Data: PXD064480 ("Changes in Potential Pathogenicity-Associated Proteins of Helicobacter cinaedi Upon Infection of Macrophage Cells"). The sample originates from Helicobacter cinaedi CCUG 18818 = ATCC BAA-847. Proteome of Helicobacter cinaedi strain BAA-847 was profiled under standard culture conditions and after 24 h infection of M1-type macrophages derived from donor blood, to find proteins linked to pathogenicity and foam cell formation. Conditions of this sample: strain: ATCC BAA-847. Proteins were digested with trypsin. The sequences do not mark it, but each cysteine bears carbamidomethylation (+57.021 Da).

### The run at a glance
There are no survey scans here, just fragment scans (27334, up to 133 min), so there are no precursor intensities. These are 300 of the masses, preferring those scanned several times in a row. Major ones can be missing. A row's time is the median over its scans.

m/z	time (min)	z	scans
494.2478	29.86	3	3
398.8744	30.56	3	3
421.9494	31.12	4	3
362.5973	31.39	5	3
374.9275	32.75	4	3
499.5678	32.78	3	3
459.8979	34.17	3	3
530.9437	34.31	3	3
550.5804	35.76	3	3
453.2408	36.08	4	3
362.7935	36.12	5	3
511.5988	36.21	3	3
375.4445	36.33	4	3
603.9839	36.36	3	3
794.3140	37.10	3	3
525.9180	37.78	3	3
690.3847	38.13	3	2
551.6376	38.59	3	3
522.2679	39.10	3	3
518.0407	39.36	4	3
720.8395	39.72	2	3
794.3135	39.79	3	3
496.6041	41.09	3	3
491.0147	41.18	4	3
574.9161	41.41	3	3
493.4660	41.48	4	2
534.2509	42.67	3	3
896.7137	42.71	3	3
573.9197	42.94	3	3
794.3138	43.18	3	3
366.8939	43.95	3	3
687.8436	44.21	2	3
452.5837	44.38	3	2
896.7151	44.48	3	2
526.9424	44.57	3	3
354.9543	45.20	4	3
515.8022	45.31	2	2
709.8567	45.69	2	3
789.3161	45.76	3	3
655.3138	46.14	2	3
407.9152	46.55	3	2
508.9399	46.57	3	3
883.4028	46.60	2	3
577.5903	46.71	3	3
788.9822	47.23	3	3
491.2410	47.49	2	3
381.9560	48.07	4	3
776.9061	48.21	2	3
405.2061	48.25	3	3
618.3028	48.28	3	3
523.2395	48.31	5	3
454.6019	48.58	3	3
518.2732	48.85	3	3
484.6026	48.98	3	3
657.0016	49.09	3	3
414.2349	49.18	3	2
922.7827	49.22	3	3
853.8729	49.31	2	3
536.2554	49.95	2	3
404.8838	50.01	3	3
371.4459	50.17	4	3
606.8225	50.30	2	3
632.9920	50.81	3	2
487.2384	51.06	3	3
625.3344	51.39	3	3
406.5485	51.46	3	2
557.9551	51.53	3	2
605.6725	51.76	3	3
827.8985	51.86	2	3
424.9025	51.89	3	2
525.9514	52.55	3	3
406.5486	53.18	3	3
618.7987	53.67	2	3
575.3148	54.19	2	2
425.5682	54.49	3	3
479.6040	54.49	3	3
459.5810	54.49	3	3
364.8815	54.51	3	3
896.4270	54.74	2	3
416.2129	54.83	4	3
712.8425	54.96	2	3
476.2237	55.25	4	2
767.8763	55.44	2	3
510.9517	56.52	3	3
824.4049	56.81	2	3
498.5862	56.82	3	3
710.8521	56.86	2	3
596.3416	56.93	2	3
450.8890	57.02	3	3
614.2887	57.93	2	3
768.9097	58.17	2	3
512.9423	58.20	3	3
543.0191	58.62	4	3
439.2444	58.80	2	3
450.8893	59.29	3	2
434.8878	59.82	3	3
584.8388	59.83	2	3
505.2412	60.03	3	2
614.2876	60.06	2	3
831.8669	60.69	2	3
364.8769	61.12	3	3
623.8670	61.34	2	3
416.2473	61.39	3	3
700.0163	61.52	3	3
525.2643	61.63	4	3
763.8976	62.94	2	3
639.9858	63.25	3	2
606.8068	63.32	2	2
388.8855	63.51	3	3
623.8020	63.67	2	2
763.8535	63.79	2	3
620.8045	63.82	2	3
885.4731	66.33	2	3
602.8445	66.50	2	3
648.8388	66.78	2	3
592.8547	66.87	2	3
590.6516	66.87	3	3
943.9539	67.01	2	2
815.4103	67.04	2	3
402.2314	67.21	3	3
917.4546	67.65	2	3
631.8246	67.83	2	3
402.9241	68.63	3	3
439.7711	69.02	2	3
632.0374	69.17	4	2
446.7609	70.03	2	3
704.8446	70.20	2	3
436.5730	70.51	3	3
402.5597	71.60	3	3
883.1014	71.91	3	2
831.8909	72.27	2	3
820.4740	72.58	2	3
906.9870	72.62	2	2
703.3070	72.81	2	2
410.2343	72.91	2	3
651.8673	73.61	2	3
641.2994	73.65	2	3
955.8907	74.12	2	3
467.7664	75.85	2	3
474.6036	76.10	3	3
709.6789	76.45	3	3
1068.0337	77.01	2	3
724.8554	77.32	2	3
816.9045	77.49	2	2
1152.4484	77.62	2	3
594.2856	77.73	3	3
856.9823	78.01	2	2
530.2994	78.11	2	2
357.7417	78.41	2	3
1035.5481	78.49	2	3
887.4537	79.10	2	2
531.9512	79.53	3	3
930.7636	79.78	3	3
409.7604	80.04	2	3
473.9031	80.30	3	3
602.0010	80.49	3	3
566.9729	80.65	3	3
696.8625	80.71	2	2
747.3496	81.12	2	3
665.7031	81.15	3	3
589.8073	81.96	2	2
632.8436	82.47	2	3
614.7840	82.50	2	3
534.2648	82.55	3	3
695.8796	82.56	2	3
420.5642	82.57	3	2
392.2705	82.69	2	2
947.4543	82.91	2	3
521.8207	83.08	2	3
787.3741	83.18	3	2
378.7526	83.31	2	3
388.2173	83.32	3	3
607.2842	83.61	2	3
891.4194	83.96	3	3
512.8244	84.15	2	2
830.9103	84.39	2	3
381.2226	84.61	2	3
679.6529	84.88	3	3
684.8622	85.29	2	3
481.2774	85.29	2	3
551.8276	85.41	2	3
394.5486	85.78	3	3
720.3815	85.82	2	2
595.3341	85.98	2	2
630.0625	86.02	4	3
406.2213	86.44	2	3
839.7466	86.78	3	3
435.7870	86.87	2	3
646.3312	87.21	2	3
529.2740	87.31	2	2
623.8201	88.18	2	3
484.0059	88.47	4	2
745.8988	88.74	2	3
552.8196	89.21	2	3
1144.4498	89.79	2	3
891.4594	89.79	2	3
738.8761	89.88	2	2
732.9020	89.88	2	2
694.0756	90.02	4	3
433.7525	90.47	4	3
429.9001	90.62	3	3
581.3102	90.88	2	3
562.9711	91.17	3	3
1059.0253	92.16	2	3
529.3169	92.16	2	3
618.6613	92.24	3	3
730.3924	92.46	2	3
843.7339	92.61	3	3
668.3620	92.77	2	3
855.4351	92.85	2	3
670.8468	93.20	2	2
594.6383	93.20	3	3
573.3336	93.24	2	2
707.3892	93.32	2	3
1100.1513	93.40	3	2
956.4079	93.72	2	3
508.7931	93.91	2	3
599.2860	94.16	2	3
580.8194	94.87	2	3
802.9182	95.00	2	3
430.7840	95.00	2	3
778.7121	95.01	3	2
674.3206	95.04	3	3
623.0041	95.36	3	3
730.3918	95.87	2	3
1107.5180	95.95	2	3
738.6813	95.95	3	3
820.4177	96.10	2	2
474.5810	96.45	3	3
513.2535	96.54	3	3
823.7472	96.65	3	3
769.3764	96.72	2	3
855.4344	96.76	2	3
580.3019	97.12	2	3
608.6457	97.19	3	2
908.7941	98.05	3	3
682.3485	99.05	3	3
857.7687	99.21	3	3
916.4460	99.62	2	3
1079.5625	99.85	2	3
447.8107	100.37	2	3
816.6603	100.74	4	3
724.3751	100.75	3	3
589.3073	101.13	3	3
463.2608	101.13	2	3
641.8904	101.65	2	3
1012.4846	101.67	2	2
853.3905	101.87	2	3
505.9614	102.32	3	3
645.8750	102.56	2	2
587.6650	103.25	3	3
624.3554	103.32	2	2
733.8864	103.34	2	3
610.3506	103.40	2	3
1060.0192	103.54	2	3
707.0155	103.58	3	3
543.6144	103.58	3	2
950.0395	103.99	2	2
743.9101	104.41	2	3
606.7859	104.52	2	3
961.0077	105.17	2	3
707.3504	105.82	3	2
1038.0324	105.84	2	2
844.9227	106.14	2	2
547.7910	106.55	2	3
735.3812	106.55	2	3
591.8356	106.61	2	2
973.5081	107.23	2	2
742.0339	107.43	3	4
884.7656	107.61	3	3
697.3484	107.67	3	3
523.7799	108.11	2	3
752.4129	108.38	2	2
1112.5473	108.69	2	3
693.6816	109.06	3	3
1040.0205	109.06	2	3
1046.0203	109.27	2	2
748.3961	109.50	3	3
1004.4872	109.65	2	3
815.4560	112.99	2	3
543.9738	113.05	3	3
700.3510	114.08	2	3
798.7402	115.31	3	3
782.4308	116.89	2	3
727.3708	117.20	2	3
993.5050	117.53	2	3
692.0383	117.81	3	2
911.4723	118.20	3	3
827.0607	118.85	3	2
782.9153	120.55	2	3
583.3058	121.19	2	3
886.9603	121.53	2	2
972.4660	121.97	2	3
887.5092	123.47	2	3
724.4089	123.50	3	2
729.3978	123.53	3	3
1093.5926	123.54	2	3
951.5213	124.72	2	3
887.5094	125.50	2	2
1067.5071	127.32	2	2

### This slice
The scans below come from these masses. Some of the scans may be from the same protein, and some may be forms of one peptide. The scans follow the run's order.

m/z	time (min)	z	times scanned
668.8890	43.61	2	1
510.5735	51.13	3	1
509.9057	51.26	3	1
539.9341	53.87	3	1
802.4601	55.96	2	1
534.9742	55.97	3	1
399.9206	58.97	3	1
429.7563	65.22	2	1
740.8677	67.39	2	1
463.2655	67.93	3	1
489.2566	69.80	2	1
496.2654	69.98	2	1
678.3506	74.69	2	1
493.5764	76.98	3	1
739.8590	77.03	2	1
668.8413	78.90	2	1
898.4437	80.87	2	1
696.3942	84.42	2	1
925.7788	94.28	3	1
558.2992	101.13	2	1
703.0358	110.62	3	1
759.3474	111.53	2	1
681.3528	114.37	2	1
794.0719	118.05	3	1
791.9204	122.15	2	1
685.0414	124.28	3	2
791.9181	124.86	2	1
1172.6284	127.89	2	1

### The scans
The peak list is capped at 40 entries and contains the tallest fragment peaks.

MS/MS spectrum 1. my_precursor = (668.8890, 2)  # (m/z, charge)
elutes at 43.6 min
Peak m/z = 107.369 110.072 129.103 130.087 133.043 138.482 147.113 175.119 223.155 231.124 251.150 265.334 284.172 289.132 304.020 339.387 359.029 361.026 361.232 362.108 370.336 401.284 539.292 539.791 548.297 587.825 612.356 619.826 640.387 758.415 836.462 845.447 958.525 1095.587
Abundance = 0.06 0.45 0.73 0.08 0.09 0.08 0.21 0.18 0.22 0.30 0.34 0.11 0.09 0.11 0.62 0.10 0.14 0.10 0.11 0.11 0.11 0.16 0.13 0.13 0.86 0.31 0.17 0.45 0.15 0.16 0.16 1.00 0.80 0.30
What each peak is: 175.119 y1 +R, 401.284 y3 +IL, 758.415 y6 +QND, 845.447 y7 +S, 958.525 y8 +L, 1095.587 y9 +H, 548.297 y9^2, 539.292 y9-18^2, 539.791 y9-17^2, 361.232 b3-18, 223.155 internal-HL-28, 251.150 internal-HL, 110.072 imm H
Possible sequences:
1) IKHLSQNDILR, almost certain
Protein: Cytosine-specific methyltransferase (dcm, A0AAI8QFL3)

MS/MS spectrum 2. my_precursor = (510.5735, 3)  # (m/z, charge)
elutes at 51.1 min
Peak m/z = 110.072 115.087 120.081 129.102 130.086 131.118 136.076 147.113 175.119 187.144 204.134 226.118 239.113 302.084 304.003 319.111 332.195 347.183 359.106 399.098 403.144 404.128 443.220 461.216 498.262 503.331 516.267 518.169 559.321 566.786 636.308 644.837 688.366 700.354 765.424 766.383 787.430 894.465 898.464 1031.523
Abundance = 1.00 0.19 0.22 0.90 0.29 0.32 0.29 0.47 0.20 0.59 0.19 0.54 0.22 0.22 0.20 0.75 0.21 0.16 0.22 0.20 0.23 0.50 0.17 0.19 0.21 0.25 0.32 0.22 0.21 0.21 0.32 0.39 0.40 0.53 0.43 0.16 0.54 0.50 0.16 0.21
What each peak is: 147.113 y1 +K, 129.102 y1-18, 130.086 y1-17, 347.183 b3-18, 110.072 imm H
Possible sequences:
1) HINPSNICADVCK selected as M+2, about even
Protein: Aminodeoxyfutalosine synthase (mqnE, A0AAI8MKL7), if the peptide is right

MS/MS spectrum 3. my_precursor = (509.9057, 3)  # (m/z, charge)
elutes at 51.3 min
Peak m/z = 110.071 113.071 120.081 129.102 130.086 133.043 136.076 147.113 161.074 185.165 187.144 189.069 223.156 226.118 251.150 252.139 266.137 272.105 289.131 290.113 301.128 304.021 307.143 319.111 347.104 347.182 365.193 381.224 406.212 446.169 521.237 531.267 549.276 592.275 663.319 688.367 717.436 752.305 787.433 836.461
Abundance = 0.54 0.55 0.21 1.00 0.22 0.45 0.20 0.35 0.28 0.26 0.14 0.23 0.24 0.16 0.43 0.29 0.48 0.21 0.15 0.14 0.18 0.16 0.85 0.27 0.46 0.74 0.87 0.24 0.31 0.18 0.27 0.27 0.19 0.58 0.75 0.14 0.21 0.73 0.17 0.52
What each peak is: 147.113 y1 +K, 307.143 y2 +C, 406.212 y3 +V, 521.237 y4 +D, 592.275 y5 +A, 752.305 y6 +C, 251.150 b2 +HI, 365.193 b3 +N, 549.276 b5 +PS, 663.319 b6 +N, 129.102 y1-18, 130.086 y1-17, 289.131 y2-18, 290.113 y2-17, 347.182 b3-18, 531.267 b5-18, 266.137 b5-18^2, 223.156 a2, 347.104 internal-CAD, 446.169 internal-CADV, 110.071 imm H, 133.043 imm C(cam)
Possible sequences:
1) HINPSNICADVCK, almost certain
Protein: Aminodeoxyfutalosine synthase (mqnE, A0AAI8MKL7)

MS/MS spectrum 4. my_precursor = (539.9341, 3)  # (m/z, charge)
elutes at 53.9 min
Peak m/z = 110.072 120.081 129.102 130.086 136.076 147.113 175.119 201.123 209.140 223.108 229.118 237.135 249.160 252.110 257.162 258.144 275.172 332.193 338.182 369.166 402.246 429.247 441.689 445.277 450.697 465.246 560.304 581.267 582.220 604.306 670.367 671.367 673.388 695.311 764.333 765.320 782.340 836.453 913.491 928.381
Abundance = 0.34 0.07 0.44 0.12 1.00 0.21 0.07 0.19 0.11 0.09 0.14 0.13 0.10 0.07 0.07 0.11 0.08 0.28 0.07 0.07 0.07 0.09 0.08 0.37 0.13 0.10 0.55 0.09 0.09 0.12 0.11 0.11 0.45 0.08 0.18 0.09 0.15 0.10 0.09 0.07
What each peak is: 147.113 y1 +K, 275.172 y2 +Q, 332.193 y3 +G, 445.277 y4 +L, 560.304 y5 +D, 673.388 y6 +I, 836.453 y7 +Y, 201.123 b2 +LS, 338.182 b3 +H, 581.267 b5 +NE, 695.311 b6 +N, 782.340 b7 +S, 129.102 y1-18, 130.086 y1-17, 257.162 y2-18, 258.144 y2-17, 764.333 b7-18, 765.320 b7-17, 928.381 b8-17, 229.118 internal-ID, 252.110 internal-HN, 110.072 imm H, 136.076 imm Y
Possible sequences:
1) LSHNENSYIDLGQK, almost certain
Protein: Chorismate dehydratase (mqnA, A0AAI8MPC0)

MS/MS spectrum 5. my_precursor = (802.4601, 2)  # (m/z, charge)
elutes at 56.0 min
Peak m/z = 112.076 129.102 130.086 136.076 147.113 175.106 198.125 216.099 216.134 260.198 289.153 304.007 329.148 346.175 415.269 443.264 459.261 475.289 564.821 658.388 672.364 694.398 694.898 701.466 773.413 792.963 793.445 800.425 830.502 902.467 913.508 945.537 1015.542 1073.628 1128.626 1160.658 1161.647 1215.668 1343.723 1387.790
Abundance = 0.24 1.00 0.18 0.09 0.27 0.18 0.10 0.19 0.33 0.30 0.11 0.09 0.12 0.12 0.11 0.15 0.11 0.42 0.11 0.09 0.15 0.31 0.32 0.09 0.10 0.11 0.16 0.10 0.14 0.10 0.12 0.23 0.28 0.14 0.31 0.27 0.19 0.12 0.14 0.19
What each peak is: 147.113 y1 +K, 260.198 y2 +I, 475.289 y4 +SQ, 701.466 y6 +LI, 830.502 y7 +E, 945.537 y8 +D, 1073.628 y9 +K, 1160.658 y10 +S, 1387.790 y13 +GGL, 694.398 y13^2, 216.134 b2 +SK, 443.264 b5 +GGL, 658.388 b7 +SK, 773.413 b8 +D, 902.467 b9 +E, 1015.542 b10 +L, 1128.626 b11 +I, 564.821 b11^2, 1215.668 b12 +S, 1343.723 b13 +Q, 672.364 b13^2, 129.102 y1-18, 130.086 y1-17, 198.125 b2-18, 415.269 a5, 792.963 prec-18^2, 793.445 prec-17^2, 216.099 internal-SQ, 694.898 y13^2 13C
Possible sequences:
1) SKGGLSKDELISQIK selected as M+1, almost certain
Protein: Aminodeoxyfutalosine synthase (mqnE, A0AAI8MKL7)

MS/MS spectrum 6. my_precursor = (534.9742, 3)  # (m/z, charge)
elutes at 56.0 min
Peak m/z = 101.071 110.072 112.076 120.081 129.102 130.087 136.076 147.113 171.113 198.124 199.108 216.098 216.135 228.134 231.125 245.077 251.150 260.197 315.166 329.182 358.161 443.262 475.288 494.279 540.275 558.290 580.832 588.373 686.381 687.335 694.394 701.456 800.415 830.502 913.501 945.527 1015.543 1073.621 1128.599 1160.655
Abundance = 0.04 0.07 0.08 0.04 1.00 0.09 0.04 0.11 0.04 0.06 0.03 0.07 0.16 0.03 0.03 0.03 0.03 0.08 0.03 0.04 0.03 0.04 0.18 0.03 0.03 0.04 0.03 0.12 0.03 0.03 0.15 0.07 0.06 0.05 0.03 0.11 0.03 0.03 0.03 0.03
What each peak is: 147.113 y1 +K, 260.197 y2 +I, 475.288 y4 +SQ, 588.373 y5 +I, 701.456 y6 +L, 830.502 y7 +E, 945.527 y8 +D, 1073.621 y9 +K, 1160.655 y10 +S, 580.832 y10^2, 694.394 y13^2 +GGL, 216.135 b2 +SK, 443.262 b5 +GGL, 1015.543 b10, 129.102 y1-18, 130.087 y1-17, 198.124 b2-18, 199.108 b2-17, 171.113 internal-GL, 216.098 internal-SQ, 228.134 internal-GGL, 245.077 internal-DE, 315.166 internal-GGLS, 329.182 internal-ISQ, 358.161 internal-DEL, 101.071 imm Q
Possible sequences:
1) SKGGLSKDELISQIK, almost certain
Protein: Aminodeoxyfutalosine synthase (mqnE, A0AAI8MKL7)

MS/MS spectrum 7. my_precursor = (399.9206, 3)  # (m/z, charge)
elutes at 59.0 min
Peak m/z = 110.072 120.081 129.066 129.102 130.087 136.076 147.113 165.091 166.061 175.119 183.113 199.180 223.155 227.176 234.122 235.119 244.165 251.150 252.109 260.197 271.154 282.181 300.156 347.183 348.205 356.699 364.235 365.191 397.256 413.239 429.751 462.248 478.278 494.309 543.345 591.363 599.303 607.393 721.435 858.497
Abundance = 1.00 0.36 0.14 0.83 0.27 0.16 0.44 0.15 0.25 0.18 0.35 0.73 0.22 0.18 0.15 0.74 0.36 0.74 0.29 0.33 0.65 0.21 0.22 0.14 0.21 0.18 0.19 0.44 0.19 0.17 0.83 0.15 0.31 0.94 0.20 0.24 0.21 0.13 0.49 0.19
What each peak is: 147.113 y1 +K, 260.197 y2 +I, 397.256 y3 +H, 494.309 y4 +P, 607.393 y5 +I, 721.435 y6 +N, 858.497 y7 +H, 429.751 y7^2, 227.176 b2 +IL, 591.363 b5 +LHN, 129.102 y1-18, 130.087 y1-17, 199.180 a2, 223.155 internal-LH-28, 235.119 internal-PH, 251.150 internal-LH, 252.109 internal-HN, 348.205 internal-IPH, 364.235 internal-LLH, 365.191 internal-LHN, 462.248 internal-HNIP, 478.278 internal-LLHN, 110.072 imm H
Possible sequences:
1) ILLHNIPHIK, almost certain
Protein: Aminodeoxyfutalosine synthase (mqnE, A0AAI8MKL7)

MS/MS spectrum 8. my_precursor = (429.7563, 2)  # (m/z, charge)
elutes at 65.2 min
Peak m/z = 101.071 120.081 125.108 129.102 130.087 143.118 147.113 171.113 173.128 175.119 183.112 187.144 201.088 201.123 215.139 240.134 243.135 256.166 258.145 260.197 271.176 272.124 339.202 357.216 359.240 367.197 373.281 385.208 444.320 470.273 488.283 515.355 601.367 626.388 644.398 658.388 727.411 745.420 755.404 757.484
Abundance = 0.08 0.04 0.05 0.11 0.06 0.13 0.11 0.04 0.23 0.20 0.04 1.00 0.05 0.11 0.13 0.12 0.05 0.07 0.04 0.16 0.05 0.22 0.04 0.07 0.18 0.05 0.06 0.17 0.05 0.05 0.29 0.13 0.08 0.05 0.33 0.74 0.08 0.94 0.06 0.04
What each peak is: 175.119 y1 +R, 359.240 y3 +AL, 488.283 y4 +E, 601.367 y5 +L, 658.388 y6 +G, 745.420 y7 +S, 201.123 b2 +LS, 258.145 b3 +G, 271.176 y2-17, 470.273 y4-18, 727.411 y7-18, 183.112 b2-18, 240.134 b3-18, 173.128 a2, 143.118 internal-GL-28, 171.113 internal-GL, 201.088 internal-EA, 243.135 internal-LE
Possible sequences:
1) LSGLEALR, almost certain
Protein: Cytosine-specific methyltransferase (dcm, A0AAI8QFL3)
Likely co-fragmented peptide: TLEAALIK, 2+, precursor 429.77. Ions: 147.113 y1, 215.139 b2, 260.197 y2, 373.281 y3, 444.320 y4, 515.355 y5, 644.398 y6, 757.484 y7

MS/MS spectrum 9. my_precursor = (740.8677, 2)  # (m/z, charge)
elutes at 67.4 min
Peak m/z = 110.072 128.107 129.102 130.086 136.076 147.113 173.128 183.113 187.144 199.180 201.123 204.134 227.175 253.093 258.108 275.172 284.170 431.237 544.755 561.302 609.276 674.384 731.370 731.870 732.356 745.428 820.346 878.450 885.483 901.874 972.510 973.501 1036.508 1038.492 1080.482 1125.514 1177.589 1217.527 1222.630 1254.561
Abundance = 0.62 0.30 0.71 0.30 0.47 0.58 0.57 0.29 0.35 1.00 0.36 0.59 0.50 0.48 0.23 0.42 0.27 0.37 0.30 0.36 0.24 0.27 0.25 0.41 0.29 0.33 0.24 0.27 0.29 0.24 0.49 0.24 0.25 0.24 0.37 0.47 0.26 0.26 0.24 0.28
What each peak is: 147.113 y1 +K, 284.170 y2 +H, 431.237 y3 +F, 878.450 y7, 1038.492 y8 +C, 1125.514 y9 +S, 1254.561 y10 +E, 227.175 b2 +LL, 129.102 y1-18, 130.086 y1-17, 199.180 a2, 731.870 prec-18^2, 732.356 prec-17^2, 110.072 imm H, 136.076 imm Y
Possible sequences:
1) LLESCGYQVFHK, almost certain
Protein: Cytosine-specific methyltransferase (dcm, A0AAI8QFL3)

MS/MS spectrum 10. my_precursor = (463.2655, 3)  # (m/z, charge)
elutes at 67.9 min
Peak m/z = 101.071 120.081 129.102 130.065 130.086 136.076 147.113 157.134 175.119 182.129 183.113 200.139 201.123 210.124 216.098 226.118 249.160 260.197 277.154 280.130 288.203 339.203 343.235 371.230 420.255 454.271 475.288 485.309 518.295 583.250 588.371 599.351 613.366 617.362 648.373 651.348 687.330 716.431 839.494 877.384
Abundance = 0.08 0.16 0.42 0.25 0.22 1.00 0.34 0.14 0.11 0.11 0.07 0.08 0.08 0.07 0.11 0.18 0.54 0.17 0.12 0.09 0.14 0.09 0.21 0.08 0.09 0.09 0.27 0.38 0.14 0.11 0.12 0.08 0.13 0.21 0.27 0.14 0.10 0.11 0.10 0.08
Against scan 6, this peptide measures about 215.13 Da lighter. Shared peaks include scan 6's y1, y2, y4 and y5.
What each peak is: 147.113 y1 +K, 260.197 y2 +I, 475.288 y4 +SQ, 588.371 y5 +I, 687.330 b7, 129.102 y1-18, 130.086 y1-17, 371.230 y3-17, 210.124 b3-18, 200.139 a3, 101.071 imm Q
Possible sequences:
1) GGLSKDELISQIK, highly likely
Protein: Aminodeoxyfutalosine synthase (mqnE, A0AAI8MKL7)

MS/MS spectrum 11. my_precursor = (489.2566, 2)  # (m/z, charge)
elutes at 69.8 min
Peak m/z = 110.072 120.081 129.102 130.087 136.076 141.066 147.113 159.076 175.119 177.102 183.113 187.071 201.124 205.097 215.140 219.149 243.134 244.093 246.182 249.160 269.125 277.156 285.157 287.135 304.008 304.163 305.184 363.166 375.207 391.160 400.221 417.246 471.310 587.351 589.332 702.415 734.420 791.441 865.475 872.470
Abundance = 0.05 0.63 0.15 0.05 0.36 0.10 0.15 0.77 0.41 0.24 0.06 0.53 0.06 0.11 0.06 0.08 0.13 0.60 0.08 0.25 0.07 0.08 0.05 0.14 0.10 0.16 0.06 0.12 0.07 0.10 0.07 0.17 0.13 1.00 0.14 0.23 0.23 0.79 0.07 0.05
What each peak is: 175.119 y1 +R, 304.163 y2 +E, 417.246 y3 +I, 587.351 y5 +VA, 734.420 y6 +F, 791.441 y7 +G, 187.071 b2 +DA, 244.093 b3 +G, 391.160 b4 +F, 287.135 y2-17, 400.221 y3-17, 159.076 a2, 363.166 a4, 177.102 internal-GF-28, 205.097 internal-GF, 215.140 internal-IE-28, 243.134 internal-IE, 120.081 imm F
Possible sequences:
1) DAGFVAIER, almost certain
Protein: Aminodeoxyfutalosine synthase (mqnE, A0AAI8MKL7)

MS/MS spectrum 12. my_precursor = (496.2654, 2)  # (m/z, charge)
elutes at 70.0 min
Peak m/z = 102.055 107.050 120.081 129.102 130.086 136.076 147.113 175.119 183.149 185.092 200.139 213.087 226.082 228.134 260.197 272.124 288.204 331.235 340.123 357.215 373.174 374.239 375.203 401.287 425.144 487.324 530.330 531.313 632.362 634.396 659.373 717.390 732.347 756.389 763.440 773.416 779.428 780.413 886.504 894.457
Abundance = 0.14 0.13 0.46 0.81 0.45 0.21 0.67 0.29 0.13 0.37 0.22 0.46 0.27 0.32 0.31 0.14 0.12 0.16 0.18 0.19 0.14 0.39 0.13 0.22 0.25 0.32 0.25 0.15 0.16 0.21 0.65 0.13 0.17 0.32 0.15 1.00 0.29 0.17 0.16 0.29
What each peak is: 147.113 y1 +K, 260.197 y2 +I, 374.239 y3 +N, 487.324 y4 +L, 634.396 y5 +F, 129.102 y1-18, 130.086 y1-17, 357.215 y3-17, 226.082 b2-18, 340.123 b3-18, 102.055 a1, 375.203 internal-NFL, 120.081 imm F
Possible sequences:
1) ENNFLNIK, almost certain
Protein: Aminodeoxyfutalosine synthase (mqnE, A0AAI8MKL7)

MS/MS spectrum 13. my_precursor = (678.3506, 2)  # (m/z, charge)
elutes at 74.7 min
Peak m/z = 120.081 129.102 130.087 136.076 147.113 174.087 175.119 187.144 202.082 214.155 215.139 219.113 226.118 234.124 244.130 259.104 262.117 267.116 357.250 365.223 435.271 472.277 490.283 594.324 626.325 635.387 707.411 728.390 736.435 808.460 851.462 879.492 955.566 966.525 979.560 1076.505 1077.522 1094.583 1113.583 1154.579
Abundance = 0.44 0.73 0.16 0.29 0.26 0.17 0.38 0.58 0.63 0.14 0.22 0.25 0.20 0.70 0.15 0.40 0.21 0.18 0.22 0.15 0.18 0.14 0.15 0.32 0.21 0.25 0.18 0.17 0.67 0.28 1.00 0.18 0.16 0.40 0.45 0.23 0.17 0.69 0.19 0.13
What each peak is: 175.119 y1 +R, 435.271 y3 +FI, 635.387 y5 +SI, 736.435 y6 +T, 851.462 y7 +D, 979.560 y8 +K, 490.283 y8^2, 1094.583 y9 +D, 262.117 b2 +NF, 234.124 a2, 244.130 internal-DK, 120.081 imm F
Possible sequences:
1) NFDKDTSIFIR, almost certain
Protein: ExbD/TolR family biopolymer transport protein (HCBAA847_1317, A0AAI8QH87)

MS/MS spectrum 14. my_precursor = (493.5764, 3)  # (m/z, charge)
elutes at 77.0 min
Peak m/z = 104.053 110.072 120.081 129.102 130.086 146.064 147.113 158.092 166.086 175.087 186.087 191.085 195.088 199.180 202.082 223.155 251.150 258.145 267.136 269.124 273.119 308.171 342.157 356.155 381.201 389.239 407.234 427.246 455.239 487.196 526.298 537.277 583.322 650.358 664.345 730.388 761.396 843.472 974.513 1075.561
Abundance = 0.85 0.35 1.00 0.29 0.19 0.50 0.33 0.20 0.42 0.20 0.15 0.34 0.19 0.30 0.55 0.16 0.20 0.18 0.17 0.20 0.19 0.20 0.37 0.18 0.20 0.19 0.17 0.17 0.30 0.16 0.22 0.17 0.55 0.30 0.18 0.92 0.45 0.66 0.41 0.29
What each peak is: 147.113 y1 +K, 389.239 y3 +IE, 526.298 y4 +H, 583.322 y5 +G, 730.388 y6 +F, 843.472 y7 +L, 974.513 y8 +M, 1075.561 y9 +T, 129.102 y1-18, 130.086 y1-17, 258.145 y2-18, 487.196 b5-18, 191.085 a2, 158.092 internal-NA-28, 186.087 internal-NA, 195.088 internal-GH, 202.082 internal-SN, 223.155 internal-HI-28, 251.150 internal-HI, 273.119 internal-SNA, 308.171 internal-GHI, 342.157 internal-FGH, 455.239 internal-LFGH, 104.053 imm M, 110.072 imm H, 120.081 imm F
Possible sequences:
1) MSNATMLFGHIEK, almost certain
Protein: Aminodeoxyfutalosine synthase (mqnE, A0AAI8MKL7)

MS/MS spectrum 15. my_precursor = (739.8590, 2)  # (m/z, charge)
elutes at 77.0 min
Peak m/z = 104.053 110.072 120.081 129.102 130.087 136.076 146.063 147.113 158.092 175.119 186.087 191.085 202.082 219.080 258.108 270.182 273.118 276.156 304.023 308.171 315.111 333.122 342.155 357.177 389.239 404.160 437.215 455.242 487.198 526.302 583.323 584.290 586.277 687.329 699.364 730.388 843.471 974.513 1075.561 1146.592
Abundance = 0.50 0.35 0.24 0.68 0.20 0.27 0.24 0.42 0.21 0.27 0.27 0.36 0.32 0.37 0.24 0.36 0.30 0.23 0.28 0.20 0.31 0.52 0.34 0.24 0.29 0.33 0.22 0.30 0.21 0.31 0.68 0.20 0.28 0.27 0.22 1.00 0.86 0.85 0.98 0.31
The same neutral mass as scan 14, in a different charge state and at about the same time. Recurring here: that scan's y1, y3, y4, y5, y6, y7, y8 and y9.
What each peak is: 147.113 y1 +K, 276.156 y2 +E, 389.239 y3 +I, 526.302 y4 +H, 583.323 y5 +G, 730.388 y6 +F, 843.471 y7 +L, 974.513 y8 +M, 1075.561 y9 +T, 1146.592 y10 +A, 219.080 b2 +MS, 333.122 b3 +N, 404.160 b4 +A, 129.102 y1-18, 130.087 y1-17, 315.111 b3-18, 487.198 b5-18, 191.085 a2, 158.092 internal-NA-28, 186.087 internal-NA, 202.082 internal-SN, 273.118 internal-SNA, 308.171 internal-GHI, 342.155 internal-FGH, 437.215 internal-GHIE, 455.242 internal-LFGH, 104.053 imm M, 110.072 imm H, 120.081 imm F
Possible sequences:
1) MSNATMLFGHIEK, almost certain
Protein: Aminodeoxyfutalosine synthase (mqnE, A0AAI8MKL7)

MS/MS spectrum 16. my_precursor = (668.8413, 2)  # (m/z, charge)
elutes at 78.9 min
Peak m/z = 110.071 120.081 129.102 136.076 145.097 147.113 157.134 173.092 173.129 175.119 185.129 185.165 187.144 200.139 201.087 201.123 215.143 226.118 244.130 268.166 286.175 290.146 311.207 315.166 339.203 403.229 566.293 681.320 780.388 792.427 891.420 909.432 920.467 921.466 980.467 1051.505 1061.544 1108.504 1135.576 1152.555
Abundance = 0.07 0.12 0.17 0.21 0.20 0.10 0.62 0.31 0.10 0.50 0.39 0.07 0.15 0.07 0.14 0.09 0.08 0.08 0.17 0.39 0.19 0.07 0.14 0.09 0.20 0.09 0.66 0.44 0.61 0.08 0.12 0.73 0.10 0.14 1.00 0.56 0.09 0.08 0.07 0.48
What each peak is: 175.119 y1 +R, 290.146 y2 +D, 403.229 y3 +I, 566.293 y4 +Y, 681.320 y5 +D, 780.388 y6 +V, 909.432 y7 +E, 980.467 y8 +A, 1051.505 y9 +A, 1152.555 y10 +T, 185.129 b2 +AL, 286.175 b3 +T, 891.420 y7-18, 268.166 b3-18, 339.203 b4-18, 157.134 a2, 145.097 internal-TA-28, 173.092 internal-TA, 201.087 internal-AE, 226.118 internal-TAA-18, 244.130 internal-TAA, 136.076 imm Y
Possible sequences:
1) ALTAAEVDYIDR, almost certain
Protein: Aminodeoxyfutalosine synthase (mqnE, A0AAI8MKL7)

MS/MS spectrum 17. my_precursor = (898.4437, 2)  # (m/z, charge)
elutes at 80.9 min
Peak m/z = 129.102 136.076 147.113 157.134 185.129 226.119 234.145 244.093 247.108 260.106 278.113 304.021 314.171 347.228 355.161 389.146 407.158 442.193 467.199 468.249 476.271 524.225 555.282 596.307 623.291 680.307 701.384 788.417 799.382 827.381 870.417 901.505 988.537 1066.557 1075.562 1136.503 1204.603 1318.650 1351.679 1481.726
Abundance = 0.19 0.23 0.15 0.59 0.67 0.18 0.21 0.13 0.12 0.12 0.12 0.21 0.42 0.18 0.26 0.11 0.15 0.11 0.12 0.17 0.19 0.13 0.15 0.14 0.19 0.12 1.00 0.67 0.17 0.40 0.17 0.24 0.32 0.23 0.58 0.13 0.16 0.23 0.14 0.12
What each peak is: 147.113 y1 +K, 234.145 y2 +S, 347.228 y3 +L, 476.271 y4 +E, 701.384 y6 +PQ, 788.417 y7 +S, 901.505 y8 +L, 988.537 y9 +S, 1075.562 y10 +S, 1204.603 y11 +E, 1318.650 y12 +N, 1481.726 y13 +Y, 185.129 b2 +AL, 314.171 b3 +E, 129.102 y1-18, 157.134 a2, 226.119 internal-PQ, 244.093 internal-NE, 278.113 internal-YN, 355.161 internal-PQE, 389.146 internal-EYN-18, 407.158 internal-EYN, 442.193 internal-SPQE, 468.249 internal-PQEL, 555.282 internal-PQELS, 136.076 imm Y
Possible sequences:
1) ALEYNESSLSPQELSK selected as M+1, almost certain
Protein: Aminodeoxyfutalosine synthase (mqnE, A0AAI8MKL7)

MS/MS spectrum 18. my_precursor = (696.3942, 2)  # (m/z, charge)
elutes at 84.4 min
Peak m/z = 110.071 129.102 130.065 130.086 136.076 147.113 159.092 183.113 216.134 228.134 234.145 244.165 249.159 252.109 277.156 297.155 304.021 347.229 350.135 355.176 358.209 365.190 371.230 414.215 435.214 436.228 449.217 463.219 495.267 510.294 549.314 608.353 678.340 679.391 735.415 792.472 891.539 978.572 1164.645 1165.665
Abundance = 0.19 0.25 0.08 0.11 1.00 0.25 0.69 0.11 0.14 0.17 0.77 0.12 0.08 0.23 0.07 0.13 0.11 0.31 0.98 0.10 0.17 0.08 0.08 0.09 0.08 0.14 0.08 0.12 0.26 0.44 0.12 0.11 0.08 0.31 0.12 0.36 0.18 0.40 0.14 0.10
What each peak is: 147.113 y1 +K, 244.165 y2 +P, 358.209 y3 +N, 495.267 y4 +H, 608.353 y5 +I, 679.391 y6 +A, 792.472 y7 +I, 891.539 y8 +V, 978.572 y9 +S, 1164.645 y10 +W, 228.134 b3 +GAV, 414.215 b4 +W, 129.102 y1-18, 130.086 y1-17, 365.190 internal-IHN, 371.230 internal-SVIA, 436.228 internal-AIHN, 110.071 imm H, 159.092 imm W
Possible sequences:
1) GAVWSVIAIHNPK, almost certain
Protein: Chorismate dehydratase (mqnA, A0AAI8MPC0)

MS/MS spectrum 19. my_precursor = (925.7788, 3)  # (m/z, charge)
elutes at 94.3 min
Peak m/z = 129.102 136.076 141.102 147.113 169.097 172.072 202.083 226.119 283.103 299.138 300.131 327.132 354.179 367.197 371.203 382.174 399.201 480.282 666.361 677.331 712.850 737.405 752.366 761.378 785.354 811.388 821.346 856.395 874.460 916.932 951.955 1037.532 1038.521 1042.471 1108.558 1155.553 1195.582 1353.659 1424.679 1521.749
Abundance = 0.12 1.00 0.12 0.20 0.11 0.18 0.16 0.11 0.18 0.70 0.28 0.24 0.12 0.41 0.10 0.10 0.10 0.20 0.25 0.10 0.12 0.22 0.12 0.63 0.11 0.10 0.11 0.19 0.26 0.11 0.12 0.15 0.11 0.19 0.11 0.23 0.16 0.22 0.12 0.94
What each peak is: no assignments
Possible sequences: not identified

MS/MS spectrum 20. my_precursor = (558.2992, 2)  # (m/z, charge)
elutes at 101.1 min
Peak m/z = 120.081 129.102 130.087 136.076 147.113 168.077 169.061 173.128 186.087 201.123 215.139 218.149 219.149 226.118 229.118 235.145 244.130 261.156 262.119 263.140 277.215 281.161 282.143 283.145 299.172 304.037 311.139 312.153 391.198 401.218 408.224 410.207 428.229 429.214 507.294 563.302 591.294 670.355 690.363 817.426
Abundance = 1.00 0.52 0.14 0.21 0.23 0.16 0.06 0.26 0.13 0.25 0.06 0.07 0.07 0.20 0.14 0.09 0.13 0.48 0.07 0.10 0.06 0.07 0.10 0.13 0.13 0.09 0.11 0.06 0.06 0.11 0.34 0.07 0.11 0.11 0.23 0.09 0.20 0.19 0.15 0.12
What each peak is: 147.113 y1 +K, 261.156 y2 +N, 408.224 y3 +F, 507.294 y4 +V, 670.355 y5 +Y, 817.426 y6 +F, 186.087 b2 +QG, 299.172 b3 +L, 129.102 y1-18, 130.087 y1-17, 244.130 y2-17, 391.198 y3-17, 168.077 b2-18, 169.061 b2-17, 281.161 b3-18, 282.143 b3-17, 428.229 b4-18, 429.214 b4-17, 591.294 b5-18, 690.363 b6-18, 235.145 internal-YV-28, 262.119 internal-FN, 263.140 internal-YV, 283.145 internal-FY-28, 311.139 internal-FY, 410.207 internal-FYV, 120.081 imm F, 136.076 imm Y
Possible sequences:
1) QGLFYVFNK, almost certain
Protein: Cytosine-specific methyltransferase (dcm, A0AAI8QFL3)

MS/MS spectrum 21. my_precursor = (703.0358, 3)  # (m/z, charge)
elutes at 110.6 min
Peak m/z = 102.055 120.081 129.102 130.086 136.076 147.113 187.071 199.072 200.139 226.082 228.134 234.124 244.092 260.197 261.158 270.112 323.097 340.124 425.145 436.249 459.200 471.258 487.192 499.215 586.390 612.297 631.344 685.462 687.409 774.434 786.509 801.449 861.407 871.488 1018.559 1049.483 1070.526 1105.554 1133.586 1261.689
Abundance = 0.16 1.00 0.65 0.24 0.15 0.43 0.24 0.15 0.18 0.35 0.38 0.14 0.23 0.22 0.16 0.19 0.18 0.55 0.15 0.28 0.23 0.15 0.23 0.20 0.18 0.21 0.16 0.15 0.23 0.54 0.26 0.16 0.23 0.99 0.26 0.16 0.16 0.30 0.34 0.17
What each peak is: 147.113 y1 +K, 260.197 y2 +L, 687.409 y6, 774.434 y7 +S, 871.488 y8 +P, 436.249 y8^2, 1018.559 y9 +F, 1133.586 y10 +D, 1261.689 y11 +K, 631.344 y11^2, 801.449 y14^2 +LNI, 244.092 b2 +EN, 129.102 y1-18, 130.086 y1-17, 226.082 b2-18, 340.124 b3-18, 487.192 b4-18, 1070.526 b9-18, 102.055 a1, 200.139 internal-LN-28, 228.134 internal-LN, 261.158 internal-FL, 471.258 internal-NIKD, 499.215 internal-PSGQE, 612.297 internal-PSGQEI, 120.081 imm F
Possible sequences:
1) ENNFLNIKDFPSGQEILK selected as M+1, almost certain
Protein: Aminodeoxyfutalosine synthase (mqnE, A0AAI8MKL7)

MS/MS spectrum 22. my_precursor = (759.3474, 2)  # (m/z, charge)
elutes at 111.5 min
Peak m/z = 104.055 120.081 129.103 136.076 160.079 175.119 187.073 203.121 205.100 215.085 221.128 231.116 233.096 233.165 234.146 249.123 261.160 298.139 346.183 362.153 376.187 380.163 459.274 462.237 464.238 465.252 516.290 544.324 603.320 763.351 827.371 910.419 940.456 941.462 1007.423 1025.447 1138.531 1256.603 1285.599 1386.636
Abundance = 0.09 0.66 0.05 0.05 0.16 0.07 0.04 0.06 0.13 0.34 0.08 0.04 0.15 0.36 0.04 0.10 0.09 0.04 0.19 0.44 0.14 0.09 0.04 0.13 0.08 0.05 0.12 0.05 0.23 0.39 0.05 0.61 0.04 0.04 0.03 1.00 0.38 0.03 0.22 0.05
What each peak is: 175.119 y1 +R, 346.183 y4 +GGG, 516.290 y6 +GI, 603.320 y7 +S, 763.351 y8 +C, 910.419 y9 +F, 1025.447 y10 +D, 1138.531 y11 +I, 1285.599 y12 +F, 1386.636 y13 +T, 233.096 b2 +MT, 380.163 b3 +F, 215.085 b2-18, 362.153 b3-18, 205.100 a2, 221.128 internal-TF-28, 233.165 internal-FI-28, 249.123 internal-TF, 261.160 internal-FI, 376.187 internal-FID, 104.055 imm M, 120.081 imm F
Possible sequences:
1) MTFIDFCSGIGGGR, almost certain
Protein: Cytosine-specific methyltransferase (dcm, A0AAI8QFL3)

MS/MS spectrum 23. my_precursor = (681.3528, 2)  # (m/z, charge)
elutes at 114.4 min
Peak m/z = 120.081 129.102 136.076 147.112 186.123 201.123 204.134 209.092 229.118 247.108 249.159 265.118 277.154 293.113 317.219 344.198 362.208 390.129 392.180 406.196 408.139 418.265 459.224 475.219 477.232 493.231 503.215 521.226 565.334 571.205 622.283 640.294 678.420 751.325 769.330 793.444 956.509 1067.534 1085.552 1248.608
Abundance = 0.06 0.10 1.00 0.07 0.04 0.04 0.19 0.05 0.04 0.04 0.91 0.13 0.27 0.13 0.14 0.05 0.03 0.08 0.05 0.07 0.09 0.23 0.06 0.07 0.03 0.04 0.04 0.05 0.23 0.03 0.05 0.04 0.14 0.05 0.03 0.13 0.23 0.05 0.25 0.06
What each peak is: 147.112 y1 +K, 204.134 y2 +G, 317.219 y3 +L, 418.265 y4 +T, 565.334 y5 +F, 678.420 y6 +I, 793.444 y7 +D, 956.509 y8 +Y, 1085.552 y9 +E, 1248.608 y10 +Y, 277.154 b2 +LY, 406.196 b3 +E, 129.102 y1-18, 186.123 y2-18, 1067.534 y9-18, 249.159 a2, 201.123 internal-DI-28, 229.118 internal-DI, 265.118 internal-YE-28, 293.113 internal-YE, 344.198 internal-IFT-18, 362.208 internal-IFT, 390.129 internal-EYD-18, 392.180 internal-YDI, 408.139 internal-EYD, 477.232 internal-DIFT, 521.226 internal-EYDI, 571.205 internal-YEYD, 120.081 imm F, 136.076 imm Y
Possible sequences:
1) LYEYDIFTLGK, almost certain
Protein: Aminodeoxyfutalosine synthase (mqnE, A0AAI8MKL7)

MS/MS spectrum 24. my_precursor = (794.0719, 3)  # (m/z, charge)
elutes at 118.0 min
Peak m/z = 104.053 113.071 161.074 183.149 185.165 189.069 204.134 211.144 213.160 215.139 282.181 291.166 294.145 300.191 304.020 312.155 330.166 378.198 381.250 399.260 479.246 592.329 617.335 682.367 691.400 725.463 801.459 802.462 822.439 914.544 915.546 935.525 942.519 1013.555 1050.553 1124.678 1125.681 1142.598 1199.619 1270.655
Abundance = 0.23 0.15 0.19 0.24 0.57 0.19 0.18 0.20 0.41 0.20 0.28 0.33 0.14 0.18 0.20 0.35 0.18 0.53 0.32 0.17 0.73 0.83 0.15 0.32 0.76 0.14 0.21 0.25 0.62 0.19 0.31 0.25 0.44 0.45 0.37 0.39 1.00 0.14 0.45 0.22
What each peak is: no assignments
Possible sequences: no peptide assigned
Seems to contain ions of: GMEAGEAFIFVNFR, 2+, precursor 794.38. Ions: 189.069 b2, 682.367 y5, 942.519 y7, 1013.555 y8, 1142.598 y9, 1199.619 y10, 1270.655 y11

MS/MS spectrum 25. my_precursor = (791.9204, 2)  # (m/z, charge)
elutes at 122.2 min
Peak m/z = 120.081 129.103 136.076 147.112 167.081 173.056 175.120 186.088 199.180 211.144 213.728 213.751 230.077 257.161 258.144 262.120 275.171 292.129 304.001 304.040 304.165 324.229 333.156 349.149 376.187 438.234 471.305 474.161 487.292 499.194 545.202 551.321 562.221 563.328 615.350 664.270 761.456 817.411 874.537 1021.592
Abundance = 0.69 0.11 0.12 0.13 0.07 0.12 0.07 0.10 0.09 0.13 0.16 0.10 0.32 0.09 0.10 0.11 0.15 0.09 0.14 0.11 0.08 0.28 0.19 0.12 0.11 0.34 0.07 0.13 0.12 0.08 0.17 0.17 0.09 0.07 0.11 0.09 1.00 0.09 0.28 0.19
What each peak is: 147.112 y1 +K, 275.171 y2 +Q, 438.234 y3 +Y, 551.321 y4 +L, 761.456 y6 +PL, 874.537 y7 +I, 173.056 b2 +N[Deamidated]G, 230.077 b3 +G, 562.221 b6 +FNA, 129.103 y1-18, 257.161 y2-18, 258.144 y2-17, 474.161 b5-17, 545.202 b6-17, 186.088 internal-NA, 211.144 internal-IP, 262.120 internal-FN, 292.129 internal-YQ, 324.229 internal-IPL, 333.156 internal-FNA, 487.292 internal-PLLY, 615.350 internal-PLLYQ, 120.081 imm F, 136.076 imm Y
Possible sequences:
1) N[Deamidated]GGFNAFIPLLYQK, highly likely
Protein: Aminodeoxyfutalosine synthase (mqnE, A0AAI8MKL7)

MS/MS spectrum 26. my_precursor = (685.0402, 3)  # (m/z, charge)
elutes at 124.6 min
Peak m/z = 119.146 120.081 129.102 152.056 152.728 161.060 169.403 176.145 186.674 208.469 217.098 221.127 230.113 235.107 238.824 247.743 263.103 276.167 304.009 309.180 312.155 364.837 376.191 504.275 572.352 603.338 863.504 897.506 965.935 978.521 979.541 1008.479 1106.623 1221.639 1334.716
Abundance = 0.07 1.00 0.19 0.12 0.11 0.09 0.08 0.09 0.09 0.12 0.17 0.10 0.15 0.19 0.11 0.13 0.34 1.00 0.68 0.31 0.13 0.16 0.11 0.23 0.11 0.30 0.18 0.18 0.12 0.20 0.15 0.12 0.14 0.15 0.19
What each peak is: 276.167 y2 +TR, 504.275 y4 +LD, 603.338 y5 +V, 863.504 y7 +FL, 978.521 y8 +D, 1106.623 y9 +K, 1221.639 y10 +D, 1334.716 y11 +L, 263.103 b2 +FD, 376.191 b3 +L, 235.107 a2, 230.113 internal-TQ, 120.081 imm F
Possible sequences:
1) FDLTQILDKDFLVLDTR selected as M+1, almost certain
Protein: Cytosine-specific methyltransferase (dcm, A0AAI8QFL3)

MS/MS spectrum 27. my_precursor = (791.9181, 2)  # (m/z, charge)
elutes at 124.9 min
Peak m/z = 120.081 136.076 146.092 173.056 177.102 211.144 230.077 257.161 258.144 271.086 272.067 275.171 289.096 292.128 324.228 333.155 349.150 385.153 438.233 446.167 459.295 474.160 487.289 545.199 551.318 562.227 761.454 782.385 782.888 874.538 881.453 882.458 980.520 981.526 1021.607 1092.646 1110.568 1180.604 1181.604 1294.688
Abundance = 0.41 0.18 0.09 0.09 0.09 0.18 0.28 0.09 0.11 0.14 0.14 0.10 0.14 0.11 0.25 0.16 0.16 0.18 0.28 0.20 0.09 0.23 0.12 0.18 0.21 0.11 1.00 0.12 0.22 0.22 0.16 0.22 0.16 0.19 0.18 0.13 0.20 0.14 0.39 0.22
Same precursor as scan 25, but 3 min later. Shared peaks include scan 25's b2, b3, b6, y2, y3, y4, y6 and y7.
What each peak is: 275.171 y2 +QK, 438.233 y3 +Y, 551.318 y4 +L, 761.454 y6 +PL, 874.538 y7 +I, 1021.607 y8 +F, 1092.646 y9 +A, 173.056 b2 +N[Deamidated]G, 230.077 b3 +G, 562.227 b6 +FNA, 257.161 y2-18, 258.144 y2-17, 474.160 b5-17, 545.199 b6-17, 211.144 internal-IP, 292.128 internal-YQ, 324.228 internal-IPL, 333.155 internal-FNA, 487.289 internal-PLLY, 120.081 imm F, 136.076 imm Y
Possible sequences:
1) N[Deamidated]GGFNAFIPLLYQK, highly likely
Protein: Aminodeoxyfutalosine synthase (mqnE, A0AAI8MKL7)

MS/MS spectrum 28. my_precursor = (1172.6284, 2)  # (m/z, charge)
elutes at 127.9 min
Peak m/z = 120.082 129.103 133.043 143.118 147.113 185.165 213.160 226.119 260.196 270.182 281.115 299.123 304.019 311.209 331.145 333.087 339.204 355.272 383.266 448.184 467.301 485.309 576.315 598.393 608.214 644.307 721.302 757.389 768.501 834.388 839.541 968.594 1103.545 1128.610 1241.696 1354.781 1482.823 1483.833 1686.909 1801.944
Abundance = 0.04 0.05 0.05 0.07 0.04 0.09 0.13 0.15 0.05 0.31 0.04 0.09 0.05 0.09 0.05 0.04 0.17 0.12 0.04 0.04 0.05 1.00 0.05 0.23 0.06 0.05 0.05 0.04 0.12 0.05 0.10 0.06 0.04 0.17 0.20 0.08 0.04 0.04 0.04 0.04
What each peak is: no assignments
Possible sequences: unknown

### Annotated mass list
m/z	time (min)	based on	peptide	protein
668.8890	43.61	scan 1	IKHLSQNDILR	dcm
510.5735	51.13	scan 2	HINPSNICADVCK selected as M+2 (only a guess)	mqnE, if the peptide is right
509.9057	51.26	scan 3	HINPSNICADVCK	mqnE
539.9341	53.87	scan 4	LSHNENSYIDLGQK	mqnA
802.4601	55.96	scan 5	SKGGLSKDELISQIK selected as M+1	mqnE
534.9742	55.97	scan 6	SKGGLSKDELISQIK	mqnE
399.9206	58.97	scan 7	ILLHNIPHIK	mqnE
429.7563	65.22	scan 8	LSGLEALR	dcm
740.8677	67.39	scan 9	LLESCGYQVFHK	dcm
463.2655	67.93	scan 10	GGLSKDELISQIK	mqnE
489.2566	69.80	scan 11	DAGFVAIER	mqnE
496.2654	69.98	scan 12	ENNFLNIK	mqnE
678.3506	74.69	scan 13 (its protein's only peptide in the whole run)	NFDKDTSIFIR	ExbD/TolR family biopolymer transport protein (A0AAI8QH87) (rests on one peptide)
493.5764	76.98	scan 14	MSNATMLFGHIEK	mqnE
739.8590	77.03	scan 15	MSNATMLFGHIEK	mqnE
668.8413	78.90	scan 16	ALTAAEVDYIDR	mqnE
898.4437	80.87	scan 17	ALEYNESSLSPQELSK selected as M+1	mqnE
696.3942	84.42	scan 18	GAVWSVIAIHNPK	mqnA
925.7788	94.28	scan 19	not assigned	-
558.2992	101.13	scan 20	QGLFYVFNK	dcm
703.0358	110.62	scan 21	ENNFLNIKDFPSGQEILK selected as M+1	mqnE
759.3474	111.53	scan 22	MTFIDFCSGIGGGR	dcm
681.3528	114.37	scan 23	LYEYDIFTLGK	mqnE
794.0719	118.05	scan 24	not assigned	-
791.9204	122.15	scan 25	N[Deamidated]GGFNAFIPLLYQK	mqnE
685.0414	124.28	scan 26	FDLTQILDKDFLVLDTR selected as M+1	dcm
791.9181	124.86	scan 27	N[Deamidated]GGFNAFIPLLYQK	mqnE
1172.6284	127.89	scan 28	not assigned	-

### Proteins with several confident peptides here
- Scans 1, 8, 9, 20, 22 and 26: 6 peptides of Cytosine-specific methyltransferase (dcm, A0AAI8QFL3). These scans cover residues 1-14, 132-143, 218-234, 253-261, 266-273 and 287-297 of its 323 residues.
- Scans 3, 5, 6, 7, 10, 11, 12, 14, 15, 16, 17, 21, 23, 25 and 27: 12 peptides of Aminodeoxyfutalosine synthase (mqnE, A0AAI8MKL7). These scans cover residues 7-33, 54-66, 135-146, 206-218, 243-274, 281-290 and 329-352 of its 362 residues. Scan 2 may belong here too.
- Scans 4 and 18: 2 peptides of Chorismate dehydratase (mqnA, A0AAI8MPC0). These scans cover residues 78-90 and 124-137 of its 230 residues.